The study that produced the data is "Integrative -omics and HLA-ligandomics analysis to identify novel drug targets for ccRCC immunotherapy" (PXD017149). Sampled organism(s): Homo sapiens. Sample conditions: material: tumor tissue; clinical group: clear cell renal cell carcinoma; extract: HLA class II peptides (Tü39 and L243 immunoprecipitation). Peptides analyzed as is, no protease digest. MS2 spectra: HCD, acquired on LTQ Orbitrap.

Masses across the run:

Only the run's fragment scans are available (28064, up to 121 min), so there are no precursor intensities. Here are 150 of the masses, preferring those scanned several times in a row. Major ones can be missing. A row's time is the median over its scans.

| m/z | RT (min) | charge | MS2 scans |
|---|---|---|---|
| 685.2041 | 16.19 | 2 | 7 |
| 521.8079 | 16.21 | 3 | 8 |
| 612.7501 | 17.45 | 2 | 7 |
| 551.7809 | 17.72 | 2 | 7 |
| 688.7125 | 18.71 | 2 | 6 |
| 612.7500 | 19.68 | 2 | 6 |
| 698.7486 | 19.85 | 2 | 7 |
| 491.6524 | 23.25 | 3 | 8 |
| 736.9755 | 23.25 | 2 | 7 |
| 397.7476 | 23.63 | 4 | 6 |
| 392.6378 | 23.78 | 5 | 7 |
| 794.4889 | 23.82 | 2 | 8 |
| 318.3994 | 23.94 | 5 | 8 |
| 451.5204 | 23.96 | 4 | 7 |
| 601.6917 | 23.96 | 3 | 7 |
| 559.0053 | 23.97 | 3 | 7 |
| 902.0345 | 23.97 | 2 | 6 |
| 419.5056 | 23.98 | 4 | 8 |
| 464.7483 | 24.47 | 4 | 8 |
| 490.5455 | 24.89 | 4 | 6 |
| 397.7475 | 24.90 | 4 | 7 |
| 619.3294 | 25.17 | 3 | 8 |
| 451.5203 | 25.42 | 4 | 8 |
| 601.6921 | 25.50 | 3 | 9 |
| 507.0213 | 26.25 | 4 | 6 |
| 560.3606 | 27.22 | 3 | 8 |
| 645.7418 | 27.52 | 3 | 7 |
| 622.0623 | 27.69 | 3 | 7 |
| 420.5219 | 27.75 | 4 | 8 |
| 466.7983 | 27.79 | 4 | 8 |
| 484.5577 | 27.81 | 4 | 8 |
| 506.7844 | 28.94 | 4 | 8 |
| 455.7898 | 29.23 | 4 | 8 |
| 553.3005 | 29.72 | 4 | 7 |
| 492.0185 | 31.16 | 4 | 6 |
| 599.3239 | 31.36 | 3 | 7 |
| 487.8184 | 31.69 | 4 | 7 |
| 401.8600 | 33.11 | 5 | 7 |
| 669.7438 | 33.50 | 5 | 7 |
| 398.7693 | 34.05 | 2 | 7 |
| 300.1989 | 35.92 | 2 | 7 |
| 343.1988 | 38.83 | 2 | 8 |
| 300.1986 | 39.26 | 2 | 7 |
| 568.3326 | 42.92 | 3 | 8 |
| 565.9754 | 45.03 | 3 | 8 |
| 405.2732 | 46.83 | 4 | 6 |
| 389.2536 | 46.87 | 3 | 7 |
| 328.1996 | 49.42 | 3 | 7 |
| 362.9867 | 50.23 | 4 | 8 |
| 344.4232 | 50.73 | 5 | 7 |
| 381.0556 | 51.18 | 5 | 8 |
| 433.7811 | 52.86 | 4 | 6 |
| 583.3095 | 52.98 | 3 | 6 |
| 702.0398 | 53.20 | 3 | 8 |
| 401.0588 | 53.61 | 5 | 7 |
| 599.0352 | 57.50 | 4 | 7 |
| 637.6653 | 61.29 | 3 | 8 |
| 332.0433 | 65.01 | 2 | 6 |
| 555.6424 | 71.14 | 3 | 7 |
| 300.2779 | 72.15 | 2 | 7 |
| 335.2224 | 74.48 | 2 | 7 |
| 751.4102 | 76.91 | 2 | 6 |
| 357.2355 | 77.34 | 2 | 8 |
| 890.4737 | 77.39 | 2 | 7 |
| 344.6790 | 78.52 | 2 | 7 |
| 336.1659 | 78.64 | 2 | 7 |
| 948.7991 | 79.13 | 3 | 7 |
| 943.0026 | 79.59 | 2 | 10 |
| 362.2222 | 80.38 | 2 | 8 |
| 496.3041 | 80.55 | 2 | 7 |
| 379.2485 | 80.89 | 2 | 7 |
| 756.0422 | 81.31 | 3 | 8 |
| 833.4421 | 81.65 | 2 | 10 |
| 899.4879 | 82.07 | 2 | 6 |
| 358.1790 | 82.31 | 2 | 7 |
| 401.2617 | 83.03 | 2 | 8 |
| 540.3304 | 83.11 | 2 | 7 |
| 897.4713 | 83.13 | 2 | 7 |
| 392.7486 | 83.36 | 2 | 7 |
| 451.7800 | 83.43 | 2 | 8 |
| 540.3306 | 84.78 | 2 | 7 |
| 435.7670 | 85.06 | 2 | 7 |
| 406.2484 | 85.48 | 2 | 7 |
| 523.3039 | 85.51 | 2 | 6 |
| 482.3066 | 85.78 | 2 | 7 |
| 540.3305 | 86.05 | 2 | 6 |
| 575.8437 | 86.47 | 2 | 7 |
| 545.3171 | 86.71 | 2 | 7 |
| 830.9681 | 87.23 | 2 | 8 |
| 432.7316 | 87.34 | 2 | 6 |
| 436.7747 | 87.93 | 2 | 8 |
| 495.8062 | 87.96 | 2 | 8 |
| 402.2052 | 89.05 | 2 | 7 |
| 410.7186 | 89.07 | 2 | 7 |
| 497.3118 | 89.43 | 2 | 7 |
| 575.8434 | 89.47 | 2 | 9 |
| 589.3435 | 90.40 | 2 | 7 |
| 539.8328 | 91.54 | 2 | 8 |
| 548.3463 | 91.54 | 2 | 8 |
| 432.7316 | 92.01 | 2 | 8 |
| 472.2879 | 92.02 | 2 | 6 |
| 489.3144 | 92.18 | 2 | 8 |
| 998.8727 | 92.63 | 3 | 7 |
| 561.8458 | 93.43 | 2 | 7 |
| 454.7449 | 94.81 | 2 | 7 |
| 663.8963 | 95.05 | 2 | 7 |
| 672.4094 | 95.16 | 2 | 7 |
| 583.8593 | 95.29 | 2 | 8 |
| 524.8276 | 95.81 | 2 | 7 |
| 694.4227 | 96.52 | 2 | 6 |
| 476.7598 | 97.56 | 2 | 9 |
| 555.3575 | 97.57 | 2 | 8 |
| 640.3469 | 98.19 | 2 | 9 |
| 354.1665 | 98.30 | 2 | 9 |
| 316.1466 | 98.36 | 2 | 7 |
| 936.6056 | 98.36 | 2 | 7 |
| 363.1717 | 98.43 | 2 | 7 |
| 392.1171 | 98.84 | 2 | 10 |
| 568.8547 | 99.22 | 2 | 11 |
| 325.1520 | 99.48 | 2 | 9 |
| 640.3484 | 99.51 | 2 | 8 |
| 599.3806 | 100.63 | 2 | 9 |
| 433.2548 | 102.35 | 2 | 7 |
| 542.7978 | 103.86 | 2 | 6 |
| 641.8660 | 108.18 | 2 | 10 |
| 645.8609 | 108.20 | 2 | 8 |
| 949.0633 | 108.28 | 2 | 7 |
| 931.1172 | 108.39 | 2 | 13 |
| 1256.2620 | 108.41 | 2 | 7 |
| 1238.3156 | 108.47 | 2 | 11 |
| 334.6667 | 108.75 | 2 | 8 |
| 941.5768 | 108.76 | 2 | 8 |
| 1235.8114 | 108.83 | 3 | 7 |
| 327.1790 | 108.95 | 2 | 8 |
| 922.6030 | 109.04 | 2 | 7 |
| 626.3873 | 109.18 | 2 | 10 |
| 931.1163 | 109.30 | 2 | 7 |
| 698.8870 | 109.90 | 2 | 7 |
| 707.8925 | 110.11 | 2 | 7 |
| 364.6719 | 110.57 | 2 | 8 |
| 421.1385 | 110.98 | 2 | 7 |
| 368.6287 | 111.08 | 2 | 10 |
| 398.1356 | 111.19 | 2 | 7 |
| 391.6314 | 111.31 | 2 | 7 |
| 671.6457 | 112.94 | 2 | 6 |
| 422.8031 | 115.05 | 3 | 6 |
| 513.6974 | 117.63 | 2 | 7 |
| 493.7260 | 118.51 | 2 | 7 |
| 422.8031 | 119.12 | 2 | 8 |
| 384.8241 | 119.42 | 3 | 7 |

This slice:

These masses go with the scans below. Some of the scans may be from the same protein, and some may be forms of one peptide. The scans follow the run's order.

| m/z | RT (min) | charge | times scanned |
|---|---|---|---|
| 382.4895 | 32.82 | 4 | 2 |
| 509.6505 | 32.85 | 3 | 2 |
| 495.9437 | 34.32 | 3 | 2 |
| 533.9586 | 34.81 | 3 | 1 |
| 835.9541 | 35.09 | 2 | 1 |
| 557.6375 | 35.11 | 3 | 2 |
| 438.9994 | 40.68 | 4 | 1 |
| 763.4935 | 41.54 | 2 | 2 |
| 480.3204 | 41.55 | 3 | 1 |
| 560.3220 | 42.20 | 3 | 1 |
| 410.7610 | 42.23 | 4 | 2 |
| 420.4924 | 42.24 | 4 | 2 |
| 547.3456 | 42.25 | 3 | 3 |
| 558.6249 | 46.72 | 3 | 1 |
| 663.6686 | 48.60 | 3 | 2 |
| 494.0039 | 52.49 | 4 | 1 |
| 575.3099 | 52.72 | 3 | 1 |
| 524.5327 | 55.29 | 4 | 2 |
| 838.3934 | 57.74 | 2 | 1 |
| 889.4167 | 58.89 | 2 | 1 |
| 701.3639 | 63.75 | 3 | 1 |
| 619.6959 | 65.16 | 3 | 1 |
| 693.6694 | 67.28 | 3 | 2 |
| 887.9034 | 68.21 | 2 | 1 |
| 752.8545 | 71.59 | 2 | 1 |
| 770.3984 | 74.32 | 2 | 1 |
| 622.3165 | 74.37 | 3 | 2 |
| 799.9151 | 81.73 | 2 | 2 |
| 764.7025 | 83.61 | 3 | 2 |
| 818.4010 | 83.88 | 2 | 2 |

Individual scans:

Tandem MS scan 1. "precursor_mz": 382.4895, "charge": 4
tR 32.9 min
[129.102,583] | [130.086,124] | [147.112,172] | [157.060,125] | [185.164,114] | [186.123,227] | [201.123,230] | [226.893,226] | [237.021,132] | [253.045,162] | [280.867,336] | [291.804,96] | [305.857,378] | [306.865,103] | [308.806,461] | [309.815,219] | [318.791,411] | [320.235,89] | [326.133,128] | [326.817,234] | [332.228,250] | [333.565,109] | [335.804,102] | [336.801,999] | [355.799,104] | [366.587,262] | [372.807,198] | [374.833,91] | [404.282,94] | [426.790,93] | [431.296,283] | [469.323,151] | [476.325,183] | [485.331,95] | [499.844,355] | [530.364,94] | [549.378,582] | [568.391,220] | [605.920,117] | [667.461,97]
Best hit: NSDIVIRAKVVGKK, high
Source protein: Metalloproteinase inhibitor 3 (TIMP3, P35625)
Peak identities: [(129.10, "y1-H2O"), (549.38, "y10++"), (499.84, "y9++"), (431.30, "y4"), (366.59, "y10+++"), (332.23, "y3"), (147.11, "y1"), (469.32, "internal IRAK"), (130.09, "y1-NH3"), (605.92, "y11++"), (333.57, "y9+++"), (530.36, "y5"), (404.28, "y11+++")]

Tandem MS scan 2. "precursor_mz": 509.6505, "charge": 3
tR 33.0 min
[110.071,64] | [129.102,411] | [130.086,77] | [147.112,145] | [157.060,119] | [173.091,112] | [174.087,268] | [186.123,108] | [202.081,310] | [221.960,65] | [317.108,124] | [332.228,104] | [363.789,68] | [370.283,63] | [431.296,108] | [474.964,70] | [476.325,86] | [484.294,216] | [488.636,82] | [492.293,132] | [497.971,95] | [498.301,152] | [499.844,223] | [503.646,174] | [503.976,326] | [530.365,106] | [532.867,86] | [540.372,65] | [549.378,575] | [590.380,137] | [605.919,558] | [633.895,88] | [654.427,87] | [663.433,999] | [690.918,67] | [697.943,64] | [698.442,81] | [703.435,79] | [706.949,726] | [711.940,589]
Same neutral mass as scan 1, at another charge and at about the same time. The peaks in common include scan 1's y1, y3, y4, y5, y9++, y10++ and y11++.
Best hit: NSDIVIRAKVVGKK, high
Source protein: Metalloproteinase inhibitor 3 (TIMP3, P35625)
Peak identities: [(663.43, "y12++"), (706.95, "y13++"), (549.38, "y10++"), (605.92, "y11++"), (129.10, "y1-H2O"), (503.98, "p-NH3+++"), (202.08, "b2"), (174.09, "a2"), (499.84, "y9++"), (503.65, "p-H2O+++"), (147.11, "y1"), (317.11, "b3"), (431.30, "y4"), (186.12, "internal GK"), (530.37, "y5"), (332.23, "y3"), (654.43, "y12-H2O++"), (698.44, "y13-NH3++"), (130.09, "y1-NH3"), (690.92, "b13++"), (697.94, "y13-H2O++")]

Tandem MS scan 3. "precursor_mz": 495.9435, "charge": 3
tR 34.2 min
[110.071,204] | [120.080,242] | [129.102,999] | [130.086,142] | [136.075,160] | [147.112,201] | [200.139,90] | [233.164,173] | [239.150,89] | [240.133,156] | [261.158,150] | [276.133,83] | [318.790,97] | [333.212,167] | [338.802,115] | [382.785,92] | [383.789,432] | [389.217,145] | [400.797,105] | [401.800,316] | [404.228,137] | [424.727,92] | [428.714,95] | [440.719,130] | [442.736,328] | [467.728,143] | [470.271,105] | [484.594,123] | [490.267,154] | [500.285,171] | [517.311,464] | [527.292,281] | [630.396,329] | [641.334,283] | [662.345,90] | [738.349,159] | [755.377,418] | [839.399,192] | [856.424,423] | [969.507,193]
Best hit: KQFLLTNNGHSVK, high
Source protein: Carbonic anhydrase 12 (CA12, O43570)
Peak identities: [(129.10, "y1-H2O"), (517.31, "b4"), (856.42, "y8"), (755.38, "y7"), (630.40, "b5"), (641.33, "y6"), (527.29, "y5"), (120.08, "b2-H2O++"), (110.07, "immonium H"), (147.11, "y1"), (969.51, "y9"), (839.40, "y8-NH3"), (233.16, "internal FL-CO"), (500.29, "b4-NH3"), (333.21, "y3"), (738.35, "y7-NH3"), (240.13, "b2-NH3"), (490.27, "p-NH3+++"), (261.16, "internal FL"), (389.22, "internal QFL"), (130.09, "y1-NH3"), (404.23, "b3"), (470.27, "y4"), (428.71, "y8++"), (239.15, "b2-H2O"), (276.13, "internal QF")]

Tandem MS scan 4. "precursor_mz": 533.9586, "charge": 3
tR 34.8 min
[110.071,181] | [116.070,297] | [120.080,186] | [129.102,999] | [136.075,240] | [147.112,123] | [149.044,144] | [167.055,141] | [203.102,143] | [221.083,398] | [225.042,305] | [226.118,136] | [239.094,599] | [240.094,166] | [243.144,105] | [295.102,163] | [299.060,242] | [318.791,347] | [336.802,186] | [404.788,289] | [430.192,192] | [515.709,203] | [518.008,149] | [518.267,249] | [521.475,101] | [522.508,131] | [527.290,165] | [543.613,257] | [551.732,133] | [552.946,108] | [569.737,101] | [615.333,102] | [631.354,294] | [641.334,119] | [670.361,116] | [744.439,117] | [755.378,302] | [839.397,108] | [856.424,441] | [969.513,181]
Compared with scan 3, this peptide measures about 114.05 Da heavier. Recurring here: that scan's y1, y5, y6, y7, y8 and y9. Moved by the same mass: scan 3's b3 to 518.27 (b4 here), b4 to 631.35 (b5 here), b5 to 744.44 (b6 here).
Best hit: NKQFLLTNNGHSVK, high
Source protein: Carbonic anhydrase 12 (CA12, O43570)
Peak identities: [(129.10, "y1-H2O"), (856.42, "y8"), (755.38, "y7"), (631.35, "b5"), (518.27, "b4"), (120.08, "immonium F"), (969.51, "y9"), (110.07, "immonium H"), (527.29, "y5"), (226.12, "b2-NH3"), (147.11, "y1"), (641.33, "y6"), (744.44, "b6"), (670.36, "y12-H2O++"), (839.40, "y8-NH3"), (243.14, "b2"), (615.33, "y11++")]

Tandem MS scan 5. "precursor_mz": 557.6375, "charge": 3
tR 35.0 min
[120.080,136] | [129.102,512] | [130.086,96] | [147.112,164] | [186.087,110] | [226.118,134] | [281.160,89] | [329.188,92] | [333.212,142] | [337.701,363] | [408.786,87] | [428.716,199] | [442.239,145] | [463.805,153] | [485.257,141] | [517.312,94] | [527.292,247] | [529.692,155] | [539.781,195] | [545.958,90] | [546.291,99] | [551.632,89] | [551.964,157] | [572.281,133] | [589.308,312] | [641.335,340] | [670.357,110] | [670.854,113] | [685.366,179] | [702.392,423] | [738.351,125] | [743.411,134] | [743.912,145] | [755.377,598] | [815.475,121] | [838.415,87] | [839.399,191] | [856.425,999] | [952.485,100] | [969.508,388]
Against scan 4, the neutral mass is about 71.04 Da heavier. Recurring here: that scan's y1, y5, y6, y7, y8 and y9. Shifted by that mass: scan 4's b4 to 589.31 (b5 here), b5 to 702.39 (b6 here), b6 to 815.48 (b7 here).
Best hit: ANKQFLLTNNGHSVK, high
Source protein: Carbonic anhydrase 12 (CA12, O43570)
Peak identities: [(856.43, "y8"), (755.38, "y7"), (129.10, "y1-H2O"), (702.39, "b6"), (969.51, "y9"), (641.34, "y6"), (589.31, "b5"), (527.29, "y5"), (428.72, "y8++"), (839.40, "y8-NH3"), (685.37, "b6-NH3"), (147.11, "y1"), (551.96, "p-NH3+++"), (442.24, "b4"), (743.91, "y13++ isotope"), (333.21, "y3"), (485.26, "y9++"), (120.08, "immonium F"), (743.41, "y13++"), (572.28, "b5-NH3"), (738.35, "y7-NH3"), (815.48, "b7"), (670.85, "y12-NH3++"), (670.36, "y12-H2O++"), (186.09, "b2"), (952.49, "y9-NH3"), (130.09, "y1-NH3"), (517.31, "internal KQFL"), (551.63, "p-H2O+++"), (838.42, "y8-H2O")]

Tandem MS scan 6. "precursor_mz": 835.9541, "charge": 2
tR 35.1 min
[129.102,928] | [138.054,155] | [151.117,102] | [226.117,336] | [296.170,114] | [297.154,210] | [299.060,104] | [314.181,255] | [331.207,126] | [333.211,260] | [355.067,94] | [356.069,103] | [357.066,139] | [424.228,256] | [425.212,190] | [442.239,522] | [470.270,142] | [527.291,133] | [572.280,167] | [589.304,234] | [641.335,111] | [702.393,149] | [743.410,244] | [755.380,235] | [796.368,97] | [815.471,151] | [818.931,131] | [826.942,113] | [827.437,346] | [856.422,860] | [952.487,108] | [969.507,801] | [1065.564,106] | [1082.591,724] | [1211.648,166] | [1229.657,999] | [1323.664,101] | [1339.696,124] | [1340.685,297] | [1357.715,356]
Same neutral mass as scan 5, in a different charge state and at about the same time. Shared peaks include that scan's b7, y3, y5, y6, y7, y8, y9 and y13++.
Best hit: ANKQFLLTNNGHSVK, high
Source protein: Carbonic anhydrase 12 (CA12, O43570)
Peak identities: [(1229.66, "y11"), (129.10, "y1-H2O"), (856.42, "y8"), (969.51, "y9"), (1082.59, "y10"), (442.24, "b4"), (1357.72, "y12"), (827.44, "p-NH3++"), (1340.69, "y12-NH3"), (333.21, "y3"), (424.23, "b4-H2O"), (314.18, "b3"), (743.41, "y13++"), (755.38, "y7"), (589.30, "b5"), (297.15, "b3-NH3"), (425.21, "b4-NH3"), (572.28, "b5-NH3"), (1211.65, "y11-H2O"), (815.47, "b7"), (702.39, "b6"), (470.27, "y4"), (527.29, "y5"), (1339.70, "y12-H2O"), (296.17, "b3-H2O"), (826.94, "p-H2O++"), (641.34, "y6"), (952.49, "y9-NH3"), (1065.56, "y10-NH3")]

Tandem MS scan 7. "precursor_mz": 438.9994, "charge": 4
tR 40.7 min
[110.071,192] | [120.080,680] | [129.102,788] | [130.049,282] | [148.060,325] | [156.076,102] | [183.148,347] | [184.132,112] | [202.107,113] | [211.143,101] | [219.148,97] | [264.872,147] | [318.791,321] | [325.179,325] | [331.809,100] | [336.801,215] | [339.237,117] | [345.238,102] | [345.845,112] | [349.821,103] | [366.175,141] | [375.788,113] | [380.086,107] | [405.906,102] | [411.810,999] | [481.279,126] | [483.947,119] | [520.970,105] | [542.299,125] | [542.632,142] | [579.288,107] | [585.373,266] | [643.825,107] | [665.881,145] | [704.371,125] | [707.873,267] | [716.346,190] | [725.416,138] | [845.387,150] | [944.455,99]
Best hit: KPIKLTQVEHRAGFE, high
Source protein: Pigment epithelium-derived factor (SERPINF1, P36955)
Peak identities: [(120.08, "immonium F"), (148.06, "y1"), (130.05, "y1-H2O"), (707.87, "y12++"), (110.07, "immonium H"), (716.35, "y6"), (845.39, "y7"), (542.63, "y14+++ isotope"), (366.18, "internal VEH"), (542.30, "y14+++"), (339.24, "b3"), (643.83, "y11++"), (579.29, "y5"), (944.46, "y8")]

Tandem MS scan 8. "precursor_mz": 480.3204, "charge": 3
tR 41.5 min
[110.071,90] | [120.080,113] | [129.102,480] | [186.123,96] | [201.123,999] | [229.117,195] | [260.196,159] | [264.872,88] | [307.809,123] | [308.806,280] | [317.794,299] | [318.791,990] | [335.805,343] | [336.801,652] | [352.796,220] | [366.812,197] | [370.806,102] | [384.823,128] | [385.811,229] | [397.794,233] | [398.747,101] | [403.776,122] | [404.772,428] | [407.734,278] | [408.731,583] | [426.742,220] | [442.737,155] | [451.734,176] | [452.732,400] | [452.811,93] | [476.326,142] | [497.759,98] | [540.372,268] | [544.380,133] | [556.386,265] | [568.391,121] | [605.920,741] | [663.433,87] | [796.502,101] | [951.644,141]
Best hit: DIVIRAKVVGKKL, fairly high
Source protein: Metalloproteinase inhibitor 3 (TIMP3, P35625)
Peak identities: [(201.12, "a2"), (605.92, "y11++"), (556.39, "y10++"), (229.12, "b2"), (260.20, "y2"), (544.38, "y5"), (796.50, "b7")]

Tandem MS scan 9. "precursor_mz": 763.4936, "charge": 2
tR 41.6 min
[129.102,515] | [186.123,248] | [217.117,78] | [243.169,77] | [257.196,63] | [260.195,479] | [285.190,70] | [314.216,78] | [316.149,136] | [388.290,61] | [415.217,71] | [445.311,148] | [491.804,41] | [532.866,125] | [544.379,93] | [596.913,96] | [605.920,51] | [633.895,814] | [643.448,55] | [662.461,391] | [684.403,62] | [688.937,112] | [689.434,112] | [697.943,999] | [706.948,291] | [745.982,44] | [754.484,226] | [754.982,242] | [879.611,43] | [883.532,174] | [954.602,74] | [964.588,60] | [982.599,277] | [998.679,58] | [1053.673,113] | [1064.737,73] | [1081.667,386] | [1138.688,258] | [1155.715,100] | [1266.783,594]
Relative to scan 8, the neutral mass is about 87.03 Da heavier. The peaks in common include that scan's y2, y5 and y11++. Shifted by that mass: scan 8's b2 to 316.15 (b3 here), b7 to 883.53 (b8 here).
Best hit: SDIVIRAKVVGKKL, high
Source protein: Metalloproteinase inhibitor 3 (TIMP3, P35625)
Peak identities: [(697.94, "b13++"), (633.90, "b12++"), (1266.78, "b12"), (260.20, "y2"), (662.46, "y12++"), (1081.67, "b10"), (982.60, "b9"), (1138.69, "b11"), (186.12, "internal GK"), (754.98, "p-NH3++"), (754.48, "p-H2O++"), (883.53, "b8"), (445.31, "y4"), (316.15, "b3"), (1053.67, "a10"), (689.43, "b13-NH3++"), (688.94, "b13-H2O++"), (544.38, "y5"), (314.22, "internal GKK"), (243.17, "y2-NH3"), (954.60, "a9"), (415.22, "b4"), (285.19, "internal VGK"), (257.20, "internal KK"), (684.40, "b6"), (388.29, "y3"), (964.59, "b9-H2O"), (998.68, "y9"), (643.45, "y6"), (605.92, "y11++"), (491.80, "b9++")]

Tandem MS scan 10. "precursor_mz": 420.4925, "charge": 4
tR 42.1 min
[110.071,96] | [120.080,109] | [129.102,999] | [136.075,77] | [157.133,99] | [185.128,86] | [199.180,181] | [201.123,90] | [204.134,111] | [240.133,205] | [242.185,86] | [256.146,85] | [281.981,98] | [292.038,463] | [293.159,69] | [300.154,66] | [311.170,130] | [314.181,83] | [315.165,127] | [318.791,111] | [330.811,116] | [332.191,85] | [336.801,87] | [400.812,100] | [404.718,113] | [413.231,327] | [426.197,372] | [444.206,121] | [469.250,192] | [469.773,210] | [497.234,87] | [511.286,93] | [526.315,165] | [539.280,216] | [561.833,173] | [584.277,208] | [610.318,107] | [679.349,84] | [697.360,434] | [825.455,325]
Best hit: EKADIALIKIDHQGK, high
Source protein: Serine protease HTRA1 (HTRA1, Q92743)
Peak identities: [(129.10, "y1-H2O"), (697.36, "y6"), (426.20, "b4-H2O"), (413.23, "y7++"), (825.46, "y7"), (539.28, "b5-H2O"), (469.77, "y8++"), (584.28, "y5"), (240.13, "b2-H2O"), (469.25, "y4"), (561.83, "y10++"), (526.32, "y9++"), (311.17, "b3-H2O"), (315.17, "y3-NH3"), (444.21, "b4"), (404.72, "y7-NH3++"), (204.13, "y2"), (610.32, "b6-H2O"), (157.13, "internal IA-CO"), (110.07, "immonium H"), (185.13, "internal IA"), (242.19, "internal IK"), (332.19, "y3"), (679.35, "y6-H2O"), (314.18, "y3-H2O"), (300.15, "internal ADI")]

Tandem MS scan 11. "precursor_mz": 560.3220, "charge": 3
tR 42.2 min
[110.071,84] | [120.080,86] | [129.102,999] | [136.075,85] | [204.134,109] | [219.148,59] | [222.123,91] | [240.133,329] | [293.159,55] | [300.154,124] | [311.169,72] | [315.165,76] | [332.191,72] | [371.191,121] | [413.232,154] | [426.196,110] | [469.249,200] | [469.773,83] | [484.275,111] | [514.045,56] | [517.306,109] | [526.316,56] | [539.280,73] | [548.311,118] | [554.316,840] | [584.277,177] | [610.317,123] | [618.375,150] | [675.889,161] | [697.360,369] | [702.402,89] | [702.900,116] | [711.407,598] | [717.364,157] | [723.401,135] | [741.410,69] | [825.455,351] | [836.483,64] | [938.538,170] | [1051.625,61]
Same neutral mass as scan 10, in a different charge state and at about the same time. The peaks in common include scan 10's y3, y4, y5, y6, y7, y7++, y8++ and y9++.
Best hit: EKADIALIKIDHQGK, high
Source protein: Serine protease HTRA1 (HTRA1, Q92743)
Peak identities: [(129.10, "y1-H2O"), (554.32, "p-H2O+++"), (711.41, "y13++"), (697.36, "y6"), (825.46, "y7"), (240.13, "b2-H2O"), (469.25, "y4"), (584.28, "y5"), (938.54, "y8"), (675.89, "y12++"), (413.23, "y7++"), (618.38, "y11++"), (723.40, "b7-H2O"), (300.15, "internal ADI"), (610.32, "b6-H2O"), (371.19, "internal ADIA"), (702.90, "y13-NH3++"), (426.20, "b4-H2O"), (204.13, "y2"), (517.31, "y9-H2O++"), (702.40, "y13-H2O++"), (110.07, "immonium H"), (469.77, "y8++"), (315.17, "y3-NH3"), (539.28, "b5-H2O"), (311.17, "b3-H2O"), (332.19, "y3"), (741.41, "b7"), (836.48, "b8-H2O"), (1051.63, "y9"), (526.32, "y9++")]

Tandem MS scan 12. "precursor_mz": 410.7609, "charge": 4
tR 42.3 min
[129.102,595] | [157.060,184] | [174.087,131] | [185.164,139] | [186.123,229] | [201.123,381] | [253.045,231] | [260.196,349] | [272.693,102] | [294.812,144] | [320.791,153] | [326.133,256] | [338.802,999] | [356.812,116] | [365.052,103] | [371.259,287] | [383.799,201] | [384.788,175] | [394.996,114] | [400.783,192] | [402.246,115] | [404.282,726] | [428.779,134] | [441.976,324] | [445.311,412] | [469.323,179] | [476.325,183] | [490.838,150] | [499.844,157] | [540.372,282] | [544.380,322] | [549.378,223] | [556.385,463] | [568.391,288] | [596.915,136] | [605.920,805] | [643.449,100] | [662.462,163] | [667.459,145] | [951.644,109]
Compared with scan 2, this peptide measures about 113.08 Da heavier. Shifted by that mass, divided by the ion's charge: scan 2's y1 to 260.20 (y2 here), y3 to 445.31 (y4 here), y4 to 544.38 (y5 here), y5 to 643.45 (y6 here), y9++ to 556.39 (y10++ here).
Best hit: NSDIVIRAKVVGKKL, high
Source protein: Metalloproteinase inhibitor 3 (TIMP3, P35625)
Peak identities: [(605.92, "y11++"), (404.28, "y11+++"), (556.39, "y10++"), (445.31, "y4"), (260.20, "y2"), (441.98, "y12+++"), (544.38, "y5"), (371.26, "y10+++"), (186.12, "internal GK"), (469.32, "internal IRAK"), (662.46, "y12++"), (499.84, "y9++"), (174.09, "a2"), (272.69, "y5++"), (643.45, "y6")]

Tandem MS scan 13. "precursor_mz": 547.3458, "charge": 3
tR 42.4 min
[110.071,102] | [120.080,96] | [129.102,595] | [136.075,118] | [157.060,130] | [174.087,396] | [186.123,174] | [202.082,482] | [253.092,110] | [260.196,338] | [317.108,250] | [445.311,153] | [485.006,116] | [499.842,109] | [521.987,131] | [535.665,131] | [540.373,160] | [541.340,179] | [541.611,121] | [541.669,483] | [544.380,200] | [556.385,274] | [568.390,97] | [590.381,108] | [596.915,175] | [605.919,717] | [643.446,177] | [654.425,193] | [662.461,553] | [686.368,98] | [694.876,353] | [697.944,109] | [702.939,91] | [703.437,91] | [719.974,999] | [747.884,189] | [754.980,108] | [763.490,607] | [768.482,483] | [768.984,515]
The same neutral mass as scan 12, at another charge and at about the same time. Shared peaks include scan 12's y2, y4, y5, y6, y9++, y10++, y11++ and y12++.
Best hit: NSDIVIRAKVVGKKL, high
Source protein: Metalloproteinase inhibitor 3 (TIMP3, P35625)
Peak identities: [(719.97, "y13++"), (605.92, "y11++"), (763.49, "y14++"), (662.46, "y12++"), (541.67, "p-NH3+++"), (202.08, "b2"), (174.09, "a2"), (260.20, "y2"), (556.39, "y10++"), (317.11, "b3"), (544.38, "y5"), (541.34, "p-H2O+++"), (643.45, "y6"), (186.12, "internal GK"), (445.31, "y4"), (499.84, "y9++")]

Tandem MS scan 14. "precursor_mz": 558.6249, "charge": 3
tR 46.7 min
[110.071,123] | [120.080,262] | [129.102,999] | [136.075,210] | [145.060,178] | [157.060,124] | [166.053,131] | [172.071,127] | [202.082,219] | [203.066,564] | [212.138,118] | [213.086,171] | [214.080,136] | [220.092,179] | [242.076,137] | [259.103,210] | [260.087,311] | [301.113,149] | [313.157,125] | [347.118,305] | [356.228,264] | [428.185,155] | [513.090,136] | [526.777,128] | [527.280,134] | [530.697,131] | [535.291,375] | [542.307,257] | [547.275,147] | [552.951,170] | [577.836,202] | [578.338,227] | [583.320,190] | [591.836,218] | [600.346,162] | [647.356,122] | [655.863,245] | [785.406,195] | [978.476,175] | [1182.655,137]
Best hit: KVQWKVDNALQSGNS, fairly high
Source protein: Immunoglobulin kappa constant (IGKC, P01834) (or a close relative)
Peak identities: [(203.07, "y2-NH3"), (535.29, "b9++"), (260.09, "y3-NH3"), (347.12, "y4-NH3"), (356.23, "b3"), (542.31, "b4"), (655.86, "b11++"), (202.08, "y2-H2O"), (591.84, "b10++"), (259.10, "y3-H2O"), (583.32, "b10-NH3++"), (220.09, "y2"), (145.06, "internal SG"), (552.95, "p-NH3+++"), (301.11, "internal DNA"), (1182.66, "b10"), (527.28, "b9-NH3++ isotope"), (526.78, "b9-NH3++"), (172.07, "internal GN")]

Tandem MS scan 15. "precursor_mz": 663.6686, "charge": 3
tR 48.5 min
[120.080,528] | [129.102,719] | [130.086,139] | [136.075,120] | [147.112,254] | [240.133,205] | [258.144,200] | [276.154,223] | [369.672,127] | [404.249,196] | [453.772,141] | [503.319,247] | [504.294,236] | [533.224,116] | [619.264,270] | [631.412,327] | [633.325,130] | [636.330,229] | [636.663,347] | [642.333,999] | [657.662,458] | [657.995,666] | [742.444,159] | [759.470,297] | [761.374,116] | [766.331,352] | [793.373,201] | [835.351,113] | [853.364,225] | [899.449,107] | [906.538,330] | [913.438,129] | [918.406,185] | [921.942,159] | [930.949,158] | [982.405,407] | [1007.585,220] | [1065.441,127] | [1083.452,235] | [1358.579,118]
Best hit: M(+15.99)REWFSETFQKVKEK, high
Source protein: Apolipoprotein C-I (APOC1, P02654)
Peak identities: [(642.33, "p-CH4SO+++"), (129.10, "y1-H2O"), (658.00, "p-NH3+++"), (120.08, "immonium F"), (657.66, "p-H2O+++"), (982.41, "b7"), (766.33, "b5"), (906.54, "y7"), (631.41, "y5"), (759.47, "y6"), (619.26, "b4"), (147.11, "y1"), (503.32, "y4"), (504.29, "y8++"), (1083.45, "b8"), (853.36, "b6"), (276.15, "y2"), (1007.59, "y8"), (793.37, "b12++"), (258.14, "y2-H2O"), (404.25, "y3"), (918.41, "b7-CH4SO"), (742.44, "y6-NH3"), (921.94, "b14++"), (453.77, "y7++"), (130.09, "y1-NH3"), (913.44, "b14-NH3++"), (1065.44, "b8-H2O"), (1358.58, "b10"), (533.22, "b8-H2O++"), (835.35, "b6-H2O")]

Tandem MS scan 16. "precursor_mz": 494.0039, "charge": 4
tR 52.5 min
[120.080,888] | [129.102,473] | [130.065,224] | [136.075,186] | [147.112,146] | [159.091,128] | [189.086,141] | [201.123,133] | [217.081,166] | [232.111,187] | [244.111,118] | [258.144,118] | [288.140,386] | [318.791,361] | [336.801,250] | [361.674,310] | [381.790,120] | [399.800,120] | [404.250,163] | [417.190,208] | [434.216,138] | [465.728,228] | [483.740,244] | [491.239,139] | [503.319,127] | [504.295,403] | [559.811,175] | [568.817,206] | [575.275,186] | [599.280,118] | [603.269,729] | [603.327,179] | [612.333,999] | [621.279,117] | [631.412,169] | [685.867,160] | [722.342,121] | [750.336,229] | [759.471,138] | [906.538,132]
Compared with scan 15, this peptide measures about 16.00 Da lighter. Recurring here: scan 15's y1, y3, y4, y5, y6, y7 and y8++. Moved by the same mass: scan 15's b4 to 603.27, b5 to 750.34.
Best hit: MREWFSETFQKVKEK, high
Source protein: Apolipoprotein C-I (APOC1, P02654)
Peak identities: [(612.33, "y10++"), (120.08, "immonium F"), (603.27, "b4"), (129.10, "y1-H2O"), (504.30, "y8++"), (750.34, "b5"), (417.19, "b3"), (568.82, "y9++"), (575.28, "a4"), (603.33, "y10-H2O++"), (559.81, "y9-H2O++"), (631.41, "y5"), (217.08, "internal SE"), (404.25, "y3"), (685.87, "y11++"), (147.11, "y1"), (189.09, "internal SE-CO"), (759.47, "y6"), (906.54, "y7"), (159.09, "immonium W"), (503.32, "y4"), (722.34, "a5"), (258.14, "y2-H2O")]

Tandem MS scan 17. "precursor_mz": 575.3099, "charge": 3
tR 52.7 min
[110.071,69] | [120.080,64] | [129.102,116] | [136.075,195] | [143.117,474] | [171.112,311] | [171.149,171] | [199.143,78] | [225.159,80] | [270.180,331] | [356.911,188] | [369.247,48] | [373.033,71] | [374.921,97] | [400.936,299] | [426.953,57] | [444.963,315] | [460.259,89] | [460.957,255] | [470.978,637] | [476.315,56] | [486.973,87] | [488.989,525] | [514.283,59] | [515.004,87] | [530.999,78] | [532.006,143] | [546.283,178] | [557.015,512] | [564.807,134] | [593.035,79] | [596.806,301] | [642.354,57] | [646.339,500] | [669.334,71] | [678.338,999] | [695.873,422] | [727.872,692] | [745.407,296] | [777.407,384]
Best hit: GIVVYTGDRTVM(+15.99)GRIA, fairly high
Source protein: Sodium/potassium-transporting ATPase subunit alpha-1 (ATP1A1, P05023)
Peak identities: [(678.34, "y12++"), (727.87, "y13++"), (646.34, "y12-CH4SO++"), (143.12, "a2"), (695.87, "y13-CH4SO++"), (777.41, "y14++"), (270.18, "b3"), (171.11, "b2"), (596.81, "y11++"), (745.41, "y7-H2O"), (136.08, "immonium Y"), (546.28, "y10++"), (171.15, "internal VV-CO"), (564.81, "y11-CH4SO++"), (460.26, "y8++"), (199.14, "internal VV"), (669.33, "y12-H2O++"), (514.28, "y10-CH4SO++"), (369.25, "b4")]

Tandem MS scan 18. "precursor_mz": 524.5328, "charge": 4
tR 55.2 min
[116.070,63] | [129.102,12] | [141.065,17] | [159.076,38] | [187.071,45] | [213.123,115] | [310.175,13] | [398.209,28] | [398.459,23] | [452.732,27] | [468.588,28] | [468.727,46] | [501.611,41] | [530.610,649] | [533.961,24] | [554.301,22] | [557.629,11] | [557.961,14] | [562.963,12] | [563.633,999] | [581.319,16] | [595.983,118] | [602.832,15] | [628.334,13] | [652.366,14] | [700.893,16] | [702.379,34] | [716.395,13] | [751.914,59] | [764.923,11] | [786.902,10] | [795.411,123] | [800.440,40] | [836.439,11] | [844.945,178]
Best hit: GEAQVKIWRRSYDVPPPP, fairly high
Source protein: Probable phosphoglycerate mutase 4 (PGAM4, Q8N0Y7) (or a close relative)
Peak identities: [(563.63, "b14+++"), (530.61, "b13+++"), (844.95, "b14++"), (795.41, "b13++"), (595.98, "b15+++"), (213.12, "y2"), (116.07, "y1"), (187.07, "b2"), (159.08, "a2"), (310.18, "y3"), (628.33, "b16+++"), (836.44, "b14-NH3++"), (786.90, "b13-NH3++")]

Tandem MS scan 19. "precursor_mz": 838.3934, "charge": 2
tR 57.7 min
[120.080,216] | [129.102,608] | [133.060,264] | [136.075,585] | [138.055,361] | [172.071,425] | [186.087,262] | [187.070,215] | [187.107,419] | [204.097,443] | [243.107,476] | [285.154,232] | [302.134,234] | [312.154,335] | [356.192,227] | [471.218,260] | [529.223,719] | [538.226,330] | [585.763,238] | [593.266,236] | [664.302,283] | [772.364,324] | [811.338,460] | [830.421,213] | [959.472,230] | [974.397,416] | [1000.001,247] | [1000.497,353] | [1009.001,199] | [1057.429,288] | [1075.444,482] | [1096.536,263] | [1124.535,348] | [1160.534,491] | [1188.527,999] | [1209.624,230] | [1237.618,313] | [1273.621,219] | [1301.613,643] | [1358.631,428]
Best hit: SRGYEAM(+15.99)YTLLGNAN, high
Source protein: Macrophage mannose receptor 1 (MRC1, P22897)
Peak identities: [(1188.53, "b10"), (529.22, "b9-H2O++"), (1301.61, "b11"), (136.08, "immonium Y"), (1160.53, "a10"), (1075.44, "b9"), (243.11, "internal GNA"), (811.34, "b7"), (204.10, "y2"), (1358.63, "b12"), (172.07, "internal GN"), (974.40, "b8"), (1124.54, "b10-CH4SO"), (538.23, "b9++"), (772.36, "b14++"), (1237.62, "b11-CH4SO"), (1057.43, "b9-H2O"), (664.30, "b6"), (133.06, "y1"), (186.09, "y2-H2O"), (471.22, "y5-NH3"), (585.76, "b10-H2O++"), (593.27, "b5"), (285.15, "internal LGN"), (356.19, "internal LGNA"), (1273.62, "a11"), (187.07, "y2-NH3")]

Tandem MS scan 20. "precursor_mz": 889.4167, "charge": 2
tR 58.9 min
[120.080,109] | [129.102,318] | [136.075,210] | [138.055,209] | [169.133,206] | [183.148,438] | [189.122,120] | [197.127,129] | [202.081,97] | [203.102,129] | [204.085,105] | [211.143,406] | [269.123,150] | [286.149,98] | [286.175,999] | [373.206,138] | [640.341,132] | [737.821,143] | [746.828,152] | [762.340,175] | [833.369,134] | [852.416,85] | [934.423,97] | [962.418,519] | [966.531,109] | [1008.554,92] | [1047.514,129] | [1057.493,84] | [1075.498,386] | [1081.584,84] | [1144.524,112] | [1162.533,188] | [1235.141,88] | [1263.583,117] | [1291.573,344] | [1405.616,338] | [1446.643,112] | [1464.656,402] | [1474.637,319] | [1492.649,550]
Best hit: ERPSYEAELSENSPIG, high
Source protein: Protocadherin-1 (PCDH1, Q08174)
Peak identities: [(286.18, "y3"), (1492.65, "b13"), (962.42, "b8"), (183.15, "internal PI-CO"), (211.14, "internal PI"), (1464.66, "a13"), (1075.50, "b9"), (1291.57, "b11"), (1405.62, "b12"), (1474.64, "b13-H2O"), (136.08, "immonium Y"), (1162.53, "b10"), (762.34, "b6"), (746.83, "b13++"), (269.12, "b2-NH3"), (737.82, "b13-H2O++"), (373.21, "y4"), (833.37, "b7"), (189.12, "y2"), (1263.58, "a11"), (1144.52, "b10-H2O"), (286.15, "b2"), (202.08, "internal NS"), (934.42, "a8"), (1057.49, "b9-H2O")]

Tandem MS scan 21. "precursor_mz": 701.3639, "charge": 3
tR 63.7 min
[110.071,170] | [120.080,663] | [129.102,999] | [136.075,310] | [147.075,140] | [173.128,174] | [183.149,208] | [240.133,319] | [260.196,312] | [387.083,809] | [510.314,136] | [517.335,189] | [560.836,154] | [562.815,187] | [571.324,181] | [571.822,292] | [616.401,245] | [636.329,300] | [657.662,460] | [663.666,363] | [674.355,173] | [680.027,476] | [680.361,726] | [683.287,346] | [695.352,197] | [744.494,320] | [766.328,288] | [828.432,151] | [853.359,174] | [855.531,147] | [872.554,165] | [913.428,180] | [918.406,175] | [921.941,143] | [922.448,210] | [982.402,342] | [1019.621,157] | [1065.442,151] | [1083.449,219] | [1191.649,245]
Relative to scan 15, this peptide measures about 113.09 Da heavier. Shared peaks include scan 15's b5, b6, b7, b8 and b14++. Shifted by that mass: that scan's y1 to 260.20 (y2 here), y3 to 517.34 (y4 here), y4 to 616.40 (y5 here), y5 to 744.49 (y6 here), y6 to 872.55 (y7 here).
Best hit: M(+15.99)REWFSETFQKVKEKL, high
Source protein: Apolipoprotein C-I (APOC1, P02654)
Peak identities: [(680.36, "p-CH4SO+++ isotope"), (120.08, "immonium F"), (680.03, "p-CH4SO+++"), (982.40, "b7"), (744.49, "y6"), (260.20, "y2"), (766.33, "b5"), (616.40, "y5"), (1083.45, "b8"), (922.45, "b14++ isotope"), (695.35, "p-H2O+++"), (517.34, "y4"), (913.43, "b14-NH3++"), (918.41, "b7-CH4SO"), (853.36, "b6"), (872.55, "y7"), (1019.62, "y8"), (560.84, "y9++"), (1065.44, "b8-H2O"), (855.53, "y7-NH3"), (921.94, "b14++"), (510.31, "y8++")]

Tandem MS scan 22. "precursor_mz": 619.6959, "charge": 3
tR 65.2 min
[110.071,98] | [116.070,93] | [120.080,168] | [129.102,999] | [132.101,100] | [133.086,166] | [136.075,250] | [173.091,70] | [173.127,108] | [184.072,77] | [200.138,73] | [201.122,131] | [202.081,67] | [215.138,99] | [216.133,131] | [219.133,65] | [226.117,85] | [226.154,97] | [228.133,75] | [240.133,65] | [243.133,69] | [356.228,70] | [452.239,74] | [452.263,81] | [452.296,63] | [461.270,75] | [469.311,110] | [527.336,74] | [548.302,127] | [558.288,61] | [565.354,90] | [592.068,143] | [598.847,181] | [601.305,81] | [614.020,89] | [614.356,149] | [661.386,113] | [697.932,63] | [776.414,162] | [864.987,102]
Best hit: KNLLKLEELDISKNSL, high
Source protein: Toll-like receptor 7 (TLR7, Q9NYK1)
Peak identities: [(598.85, "b10++"), (776.41, "y7"), (614.36, "p-NH3+++ isotope"), (201.12, "y2-H2O"), (548.30, "y5"), (661.39, "y6"), (469.31, "b4"), (864.99, "y15++"), (132.10, "y1"), (226.15, "b4-H2O++"), (614.02, "p-NH3+++"), (226.12, "b2-NH3"), (461.27, "y4"), (356.23, "b3"), (219.13, "y2")]

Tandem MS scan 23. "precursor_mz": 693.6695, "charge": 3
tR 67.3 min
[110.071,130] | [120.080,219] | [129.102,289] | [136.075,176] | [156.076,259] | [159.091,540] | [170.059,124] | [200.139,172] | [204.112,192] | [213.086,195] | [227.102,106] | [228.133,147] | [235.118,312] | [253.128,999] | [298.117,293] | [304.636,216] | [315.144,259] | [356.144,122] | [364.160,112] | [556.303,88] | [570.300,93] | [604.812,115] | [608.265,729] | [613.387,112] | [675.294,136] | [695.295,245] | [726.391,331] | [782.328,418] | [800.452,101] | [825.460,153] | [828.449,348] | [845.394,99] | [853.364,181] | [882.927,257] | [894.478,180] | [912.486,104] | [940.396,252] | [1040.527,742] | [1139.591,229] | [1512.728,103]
Best hit: WQPRFLPDVSASSPEEPH, high
Source protein: Reticulophagy regulator 2 (RETREG2, Q8NC44)
Peak identities: [(253.13, "y2"), (1040.53, "b8"), (608.27, "y5"), (159.09, "immonium W"), (782.33, "y7"), (828.45, "b6"), (726.39, "internal PRFLPD"), (235.12, "y2-H2O"), (298.12, "b2-NH3"), (315.14, "b2"), (156.08, "y1"), (882.93, "y16++"), (940.40, "y9"), (695.30, "y6"), (1139.59, "b9"), (120.08, "immonium F"), (304.64, "y5++"), (213.09, "internal PD"), (853.36, "y8"), (110.07, "immonium H"), (356.14, "internal PEE"), (604.81, "b10-H2O++"), (364.16, "y3-H2O"), (227.10, "internal PE"), (800.45, "a6"), (570.30, "b9++")]

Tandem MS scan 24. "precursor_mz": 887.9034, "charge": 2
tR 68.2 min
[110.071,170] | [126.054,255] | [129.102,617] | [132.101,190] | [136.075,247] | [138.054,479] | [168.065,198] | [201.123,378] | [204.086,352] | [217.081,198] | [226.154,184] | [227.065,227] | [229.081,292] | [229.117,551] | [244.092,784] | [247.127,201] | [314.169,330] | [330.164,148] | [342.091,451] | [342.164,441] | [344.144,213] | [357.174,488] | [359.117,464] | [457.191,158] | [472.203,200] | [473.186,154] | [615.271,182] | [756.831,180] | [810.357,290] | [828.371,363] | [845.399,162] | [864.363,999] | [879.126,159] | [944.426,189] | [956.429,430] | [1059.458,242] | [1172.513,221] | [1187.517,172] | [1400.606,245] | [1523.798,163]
Best hit: (+42.01)-ADIDNKEQSELDQDL, high
Source protein: Nucleosome assembly protein 1-like 1 (NAP1L1, P55209)
Peak identities: [(229.12, "y2-H2O"), (357.17, "y3-H2O"), (359.12, "internal DQD"), (342.16, "b3"), (956.43, "b8"), (828.37, "b7"), (314.17, "a3"), (229.08, "b2"), (810.36, "b7-H2O"), (1400.61, "b12"), (344.14, "internal DID"), (247.13, "y2"), (472.20, "y4-H2O"), (132.10, "y1"), (457.19, "b4"), (473.19, "y4-NH3"), (330.16, "internal SEL")]

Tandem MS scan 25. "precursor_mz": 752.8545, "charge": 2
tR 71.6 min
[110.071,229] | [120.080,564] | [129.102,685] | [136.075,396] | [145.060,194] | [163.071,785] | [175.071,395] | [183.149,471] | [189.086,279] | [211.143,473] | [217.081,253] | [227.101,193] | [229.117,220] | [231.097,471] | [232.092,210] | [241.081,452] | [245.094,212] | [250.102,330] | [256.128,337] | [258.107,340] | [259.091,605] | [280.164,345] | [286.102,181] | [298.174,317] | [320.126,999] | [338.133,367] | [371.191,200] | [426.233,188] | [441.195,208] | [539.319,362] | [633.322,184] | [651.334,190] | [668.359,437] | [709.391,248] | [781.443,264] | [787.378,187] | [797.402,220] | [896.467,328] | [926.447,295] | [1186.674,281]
Best hit: EEPLSLQELDTSSG, fairly high
Source protein: Coronin-1A (CORO1A, P31146)
Peak identities: [(163.07, "y2"), (259.09, "b2"), (231.10, "a2"), (241.08, "b2-H2O"), (668.36, "internal PLSLQE"), (338.13, "b3-H2O"), (539.32, "internal PLSLQ"), (280.16, "internal PLS-H2O"), (250.10, "y3"), (298.17, "internal PLS"), (926.45, "b8"), (797.40, "b7"), (232.09, "y3-H2O"), (371.19, "internal LQE"), (145.06, "y2-H2O"), (651.33, "b6-H2O")]

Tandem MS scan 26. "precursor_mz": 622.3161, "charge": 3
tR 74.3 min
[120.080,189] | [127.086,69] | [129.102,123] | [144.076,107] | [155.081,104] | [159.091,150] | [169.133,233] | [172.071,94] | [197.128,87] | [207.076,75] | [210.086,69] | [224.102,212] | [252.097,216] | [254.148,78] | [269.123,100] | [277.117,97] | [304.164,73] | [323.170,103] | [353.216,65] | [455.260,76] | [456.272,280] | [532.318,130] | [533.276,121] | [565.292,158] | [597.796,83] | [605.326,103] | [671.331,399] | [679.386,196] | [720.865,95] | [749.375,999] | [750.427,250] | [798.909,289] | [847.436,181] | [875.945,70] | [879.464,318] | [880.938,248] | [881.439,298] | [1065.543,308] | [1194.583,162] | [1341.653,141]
Best hit: NGPVGVFEWEAFARGTK, high
Source protein: Phosphoglycerate kinase 1 (PGK1, P00558)
Peak identities: [(749.38, "y13++"), (671.33, "y11++"), (879.46, "y8"), (1065.54, "y9"), (798.91, "y14++"), (750.43, "y7"), (169.13, "internal PV-CO"), (252.10, "b3-NH3"), (679.39, "y6"), (120.08, "immonium F"), (847.44, "y15++"), (1194.58, "y10"), (565.29, "y15+++"), (159.09, "immonium W"), (1341.65, "y11"), (532.32, "y5"), (129.10, "y1-H2O"), (533.28, "y9++"), (144.08, "a2"), (155.08, "internal GP"), (269.12, "b3"), (277.12, "internal FE"), (720.87, "y12++"), (172.07, "b2"), (197.13, "internal PV"), (597.80, "y10++"), (254.15, "internal GPV"), (304.16, "internal GVF"), (875.95, "y16++"), (127.09, "internal GP-CO"), (353.22, "internal PVGV")]

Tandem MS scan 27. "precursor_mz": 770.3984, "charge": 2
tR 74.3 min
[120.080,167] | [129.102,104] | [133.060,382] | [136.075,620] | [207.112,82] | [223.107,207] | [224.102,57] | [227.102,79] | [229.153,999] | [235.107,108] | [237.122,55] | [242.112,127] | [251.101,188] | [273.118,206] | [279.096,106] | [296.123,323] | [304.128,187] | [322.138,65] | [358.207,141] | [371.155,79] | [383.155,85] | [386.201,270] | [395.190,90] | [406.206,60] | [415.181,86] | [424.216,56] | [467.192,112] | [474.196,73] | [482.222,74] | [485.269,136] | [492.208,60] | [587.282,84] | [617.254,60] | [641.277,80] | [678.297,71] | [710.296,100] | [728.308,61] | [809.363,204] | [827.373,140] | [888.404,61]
Best hit: SANIVPETSPESVPI, fairly high
Source protein: Ferroportin (SLC40A1, Q9NP59)
Peak identities: [(229.15, "y2"), (386.20, "b4"), (273.12, "b3"), (358.21, "a4"), (485.27, "b5"), (415.18, "internal PETS"), (641.28, "internal PETSPE")]

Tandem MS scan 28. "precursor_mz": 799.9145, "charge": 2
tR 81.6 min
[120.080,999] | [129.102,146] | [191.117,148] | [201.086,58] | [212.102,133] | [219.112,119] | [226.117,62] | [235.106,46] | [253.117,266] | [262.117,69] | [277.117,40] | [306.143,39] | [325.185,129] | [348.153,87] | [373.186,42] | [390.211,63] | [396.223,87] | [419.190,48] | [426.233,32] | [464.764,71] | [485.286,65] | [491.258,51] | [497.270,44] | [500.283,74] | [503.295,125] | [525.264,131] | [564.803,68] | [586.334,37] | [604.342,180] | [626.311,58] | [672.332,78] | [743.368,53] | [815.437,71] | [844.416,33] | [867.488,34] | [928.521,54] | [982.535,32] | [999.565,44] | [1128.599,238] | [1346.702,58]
Best hit: FNKITPNLAEFAFS, high
Source protein: Alpha-1-antitrypsin (SERPINA1, P01009)
Peak identities: [(120.08, "immonium F"), (253.12, "y2"), (1128.60, "b10"), (604.34, "b5"), (191.12, "internal FA-CO"), (212.10, "internal PN"), (525.26, "internal PNLAE"), (325.19, "internal PNL"), (503.30, "b4"), (219.11, "internal FA"), (348.15, "internal AEF"), (396.22, "internal PNLA"), (672.33, "internal PNLAEF"), (500.28, "b9++"), (815.44, "b7"), (464.76, "b8++"), (262.12, "b2"), (564.80, "b10++"), (485.29, "b4-H2O"), (390.21, "b3"), (1346.70, "b12"), (201.09, "internal AE"), (928.52, "b8"), (419.19, "internal AEFA"), (235.11, "y2-H2O"), (999.57, "b9"), (373.19, "b3-NH3"), (277.12, "internal EF"), (306.14, "y3-H2O"), (586.33, "b5-H2O"), (426.23, "internal ITPN"), (982.54, "b9-NH3")]

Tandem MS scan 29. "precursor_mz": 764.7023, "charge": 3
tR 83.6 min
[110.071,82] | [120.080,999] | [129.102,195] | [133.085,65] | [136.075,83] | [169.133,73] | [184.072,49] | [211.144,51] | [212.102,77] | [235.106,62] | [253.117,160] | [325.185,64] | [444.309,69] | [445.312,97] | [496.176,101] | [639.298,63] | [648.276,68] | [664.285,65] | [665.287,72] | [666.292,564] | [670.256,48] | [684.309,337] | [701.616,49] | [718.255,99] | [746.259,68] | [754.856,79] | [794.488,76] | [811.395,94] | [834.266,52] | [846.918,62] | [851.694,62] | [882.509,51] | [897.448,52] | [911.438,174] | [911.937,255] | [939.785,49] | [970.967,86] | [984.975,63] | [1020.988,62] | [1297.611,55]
Compared with scan 28, the neutral mass is about 693.27 Da heavier. Recurring here: that scan's y2. Shifted by that mass, divided by the ion's charge: scan 28's b5 to 1297.61 (b11 here), b8++ to 811.40 (b14++ here), b9++ to 846.92 (b15++ here), b10++ to 911.44 (b16++ here).
Best hit: DQDHPTFNKITPNLAEFAFS, fairly high
Source protein: Alpha-1-antitrypsin (SERPINA1, P01009)
Peak identities: [(120.08, "immonium F"), (911.94, "b16++ isotope"), (911.44, "b16++"), (253.12, "y2"), (496.18, "b4"), (811.40, "b14++"), (110.07, "immonium H"), (754.86, "b13++"), (325.19, "internal PNL"), (984.98, "b17++"), (235.11, "y2-H2O"), (846.92, "b15++"), (1297.61, "b11")]

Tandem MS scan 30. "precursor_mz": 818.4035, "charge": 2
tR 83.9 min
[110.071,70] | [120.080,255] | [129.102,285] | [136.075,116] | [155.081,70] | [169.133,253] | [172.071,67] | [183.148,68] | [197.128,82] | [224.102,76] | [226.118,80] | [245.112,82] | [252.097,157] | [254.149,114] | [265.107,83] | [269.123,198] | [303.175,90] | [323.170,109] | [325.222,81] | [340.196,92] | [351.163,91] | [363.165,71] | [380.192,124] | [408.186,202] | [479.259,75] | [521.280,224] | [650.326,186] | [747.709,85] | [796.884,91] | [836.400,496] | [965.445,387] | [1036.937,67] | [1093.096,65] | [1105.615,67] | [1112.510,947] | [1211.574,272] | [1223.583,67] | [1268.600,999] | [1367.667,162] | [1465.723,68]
Compared with scan 26, the neutral mass is about 229.13 Da lighter. The peaks in common include that scan's b2 and b3. Moved by the same mass: scan 26's y7 to 521.28 (y5 here), y8 to 650.33 (y6 here), y9 to 836.40 (y7 here), y10 to 965.45 (y8 here), y11 to 1112.51 (y9 here).
Best hit: NGPVGVFEWEAFARG, high
Source protein: Phosphoglycerate kinase 1 (PGK1, P00558)
Peak identities: [(1268.60, "y11"), (1112.51, "y9"), (836.40, "y7"), (965.45, "y8"), (1211.57, "y10"), (120.08, "immonium F"), (169.13, "internal PV-CO"), (521.28, "y5"), (408.19, "b5-NH3"), (269.12, "b3"), (650.33, "y6"), (1367.67, "y12"), (252.10, "b3-NH3"), (254.15, "internal GPV"), (351.16, "b4-NH3"), (303.18, "y3"), (197.13, "internal PV"), (155.08, "internal GP"), (172.07, "b2")]

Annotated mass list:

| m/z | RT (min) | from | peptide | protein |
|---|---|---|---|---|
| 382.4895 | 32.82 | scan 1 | NSDIVIRAKVVGKK | TIMP3 |
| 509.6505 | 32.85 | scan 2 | NSDIVIRAKVVGKK | TIMP3 |
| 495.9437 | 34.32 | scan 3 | KQFLLTNNGHSVK | CA12 |
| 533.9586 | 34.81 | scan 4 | NKQFLLTNNGHSVK | CA12 |
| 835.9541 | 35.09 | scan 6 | ANKQFLLTNNGHSVK | CA12 |
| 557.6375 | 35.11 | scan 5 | ANKQFLLTNNGHSVK | CA12 |
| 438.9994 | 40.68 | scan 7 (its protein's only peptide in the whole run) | KPIKLTQVEHRAGFE | SERPINF1 (rests on one peptide) |
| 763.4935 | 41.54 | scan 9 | SDIVIRAKVVGKKL | TIMP3 |
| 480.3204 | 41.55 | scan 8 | DIVIRAKVVGKKL | TIMP3 |
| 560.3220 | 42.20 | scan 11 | EKADIALIKIDHQGK | HTRA1 |
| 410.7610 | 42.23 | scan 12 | NSDIVIRAKVVGKKL | TIMP3 |
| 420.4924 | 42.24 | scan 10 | EKADIALIKIDHQGK | HTRA1 |
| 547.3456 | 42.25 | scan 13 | NSDIVIRAKVVGKKL | TIMP3 |
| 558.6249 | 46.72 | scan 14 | KVQWKVDNALQSGNS | IGKC (or a close relative) |
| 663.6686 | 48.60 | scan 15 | M(+15.99)REWFSETFQKVKEK | APOC1 |
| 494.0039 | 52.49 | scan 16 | MREWFSETFQKVKEK | APOC1 |
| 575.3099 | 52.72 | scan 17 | GIVVYTGDRTVM(+15.99)GRIA | ATP1A1 |
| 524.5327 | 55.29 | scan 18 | GEAQVKIWRRSYDVPPPP | PGAM4 (or a close relative) |
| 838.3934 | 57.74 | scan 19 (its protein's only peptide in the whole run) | SRGYEAM(+15.99)YTLLGNAN | MRC1 (rests on one peptide) |
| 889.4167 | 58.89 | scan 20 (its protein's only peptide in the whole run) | ERPSYEAELSENSPIG | PCDH1 (rests on one peptide) |
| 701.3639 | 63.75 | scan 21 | M(+15.99)REWFSETFQKVKEKL | APOC1 |
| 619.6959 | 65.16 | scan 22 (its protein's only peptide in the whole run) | KNLLKLEELDISKNSL | TLR7 (rests on one peptide) |
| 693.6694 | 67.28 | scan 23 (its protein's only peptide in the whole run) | WQPRFLPDVSASSPEEPH | RETREG2 (rests on one peptide) |
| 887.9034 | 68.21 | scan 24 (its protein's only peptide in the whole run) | (+42.01)-ADIDNKEQSELDQDL | NAP1L1 (rests on one peptide) |
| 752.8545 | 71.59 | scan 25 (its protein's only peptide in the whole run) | EEPLSLQELDTSSG | CORO1A (rests on one peptide) |
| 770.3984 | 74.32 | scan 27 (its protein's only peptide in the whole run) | SANIVPETSPESVPI | SLC40A1 (rests on one peptide) |
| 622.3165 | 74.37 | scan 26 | NGPVGVFEWEAFARGTK | PGK1 |
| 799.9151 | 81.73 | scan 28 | FNKITPNLAEFAFS | SERPINA1 |
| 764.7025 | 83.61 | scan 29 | DQDHPTFNKITPNLAEFAFS | SERPINA1 |
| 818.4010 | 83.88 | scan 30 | NGPVGVFEWEAFARG | PGK1 |

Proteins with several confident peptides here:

- Scans 1, 2, 8, 9, 12 and 13: 4 peptides of Metalloproteinase inhibitor 3 (TIMP3, P35625). These scans cover residues 37-51 of its 211 residues.
- Scans 3, 4, 5 and 6: 3 peptides of Carbonic anhydrase 12 (CA12, O43570). These scans cover residues 83-97 of its 354 residues.
- Scans 15, 16 and 21: 2 peptides of Apolipoprotein C-I (APOC1, P02654). These scans cover residues 64-79 of its 83 residues.
- Scans 26 and 30: 2 peptides of Phosphoglycerate kinase 1 (PGK1, P00558). These scans cover residues 337-353 of its 417 residues.
- Scans 28 and 29: 2 peptides of Alpha-1-antitrypsin (SERPINA1, P01009). These scans cover residues 41-60 of its 418 residues.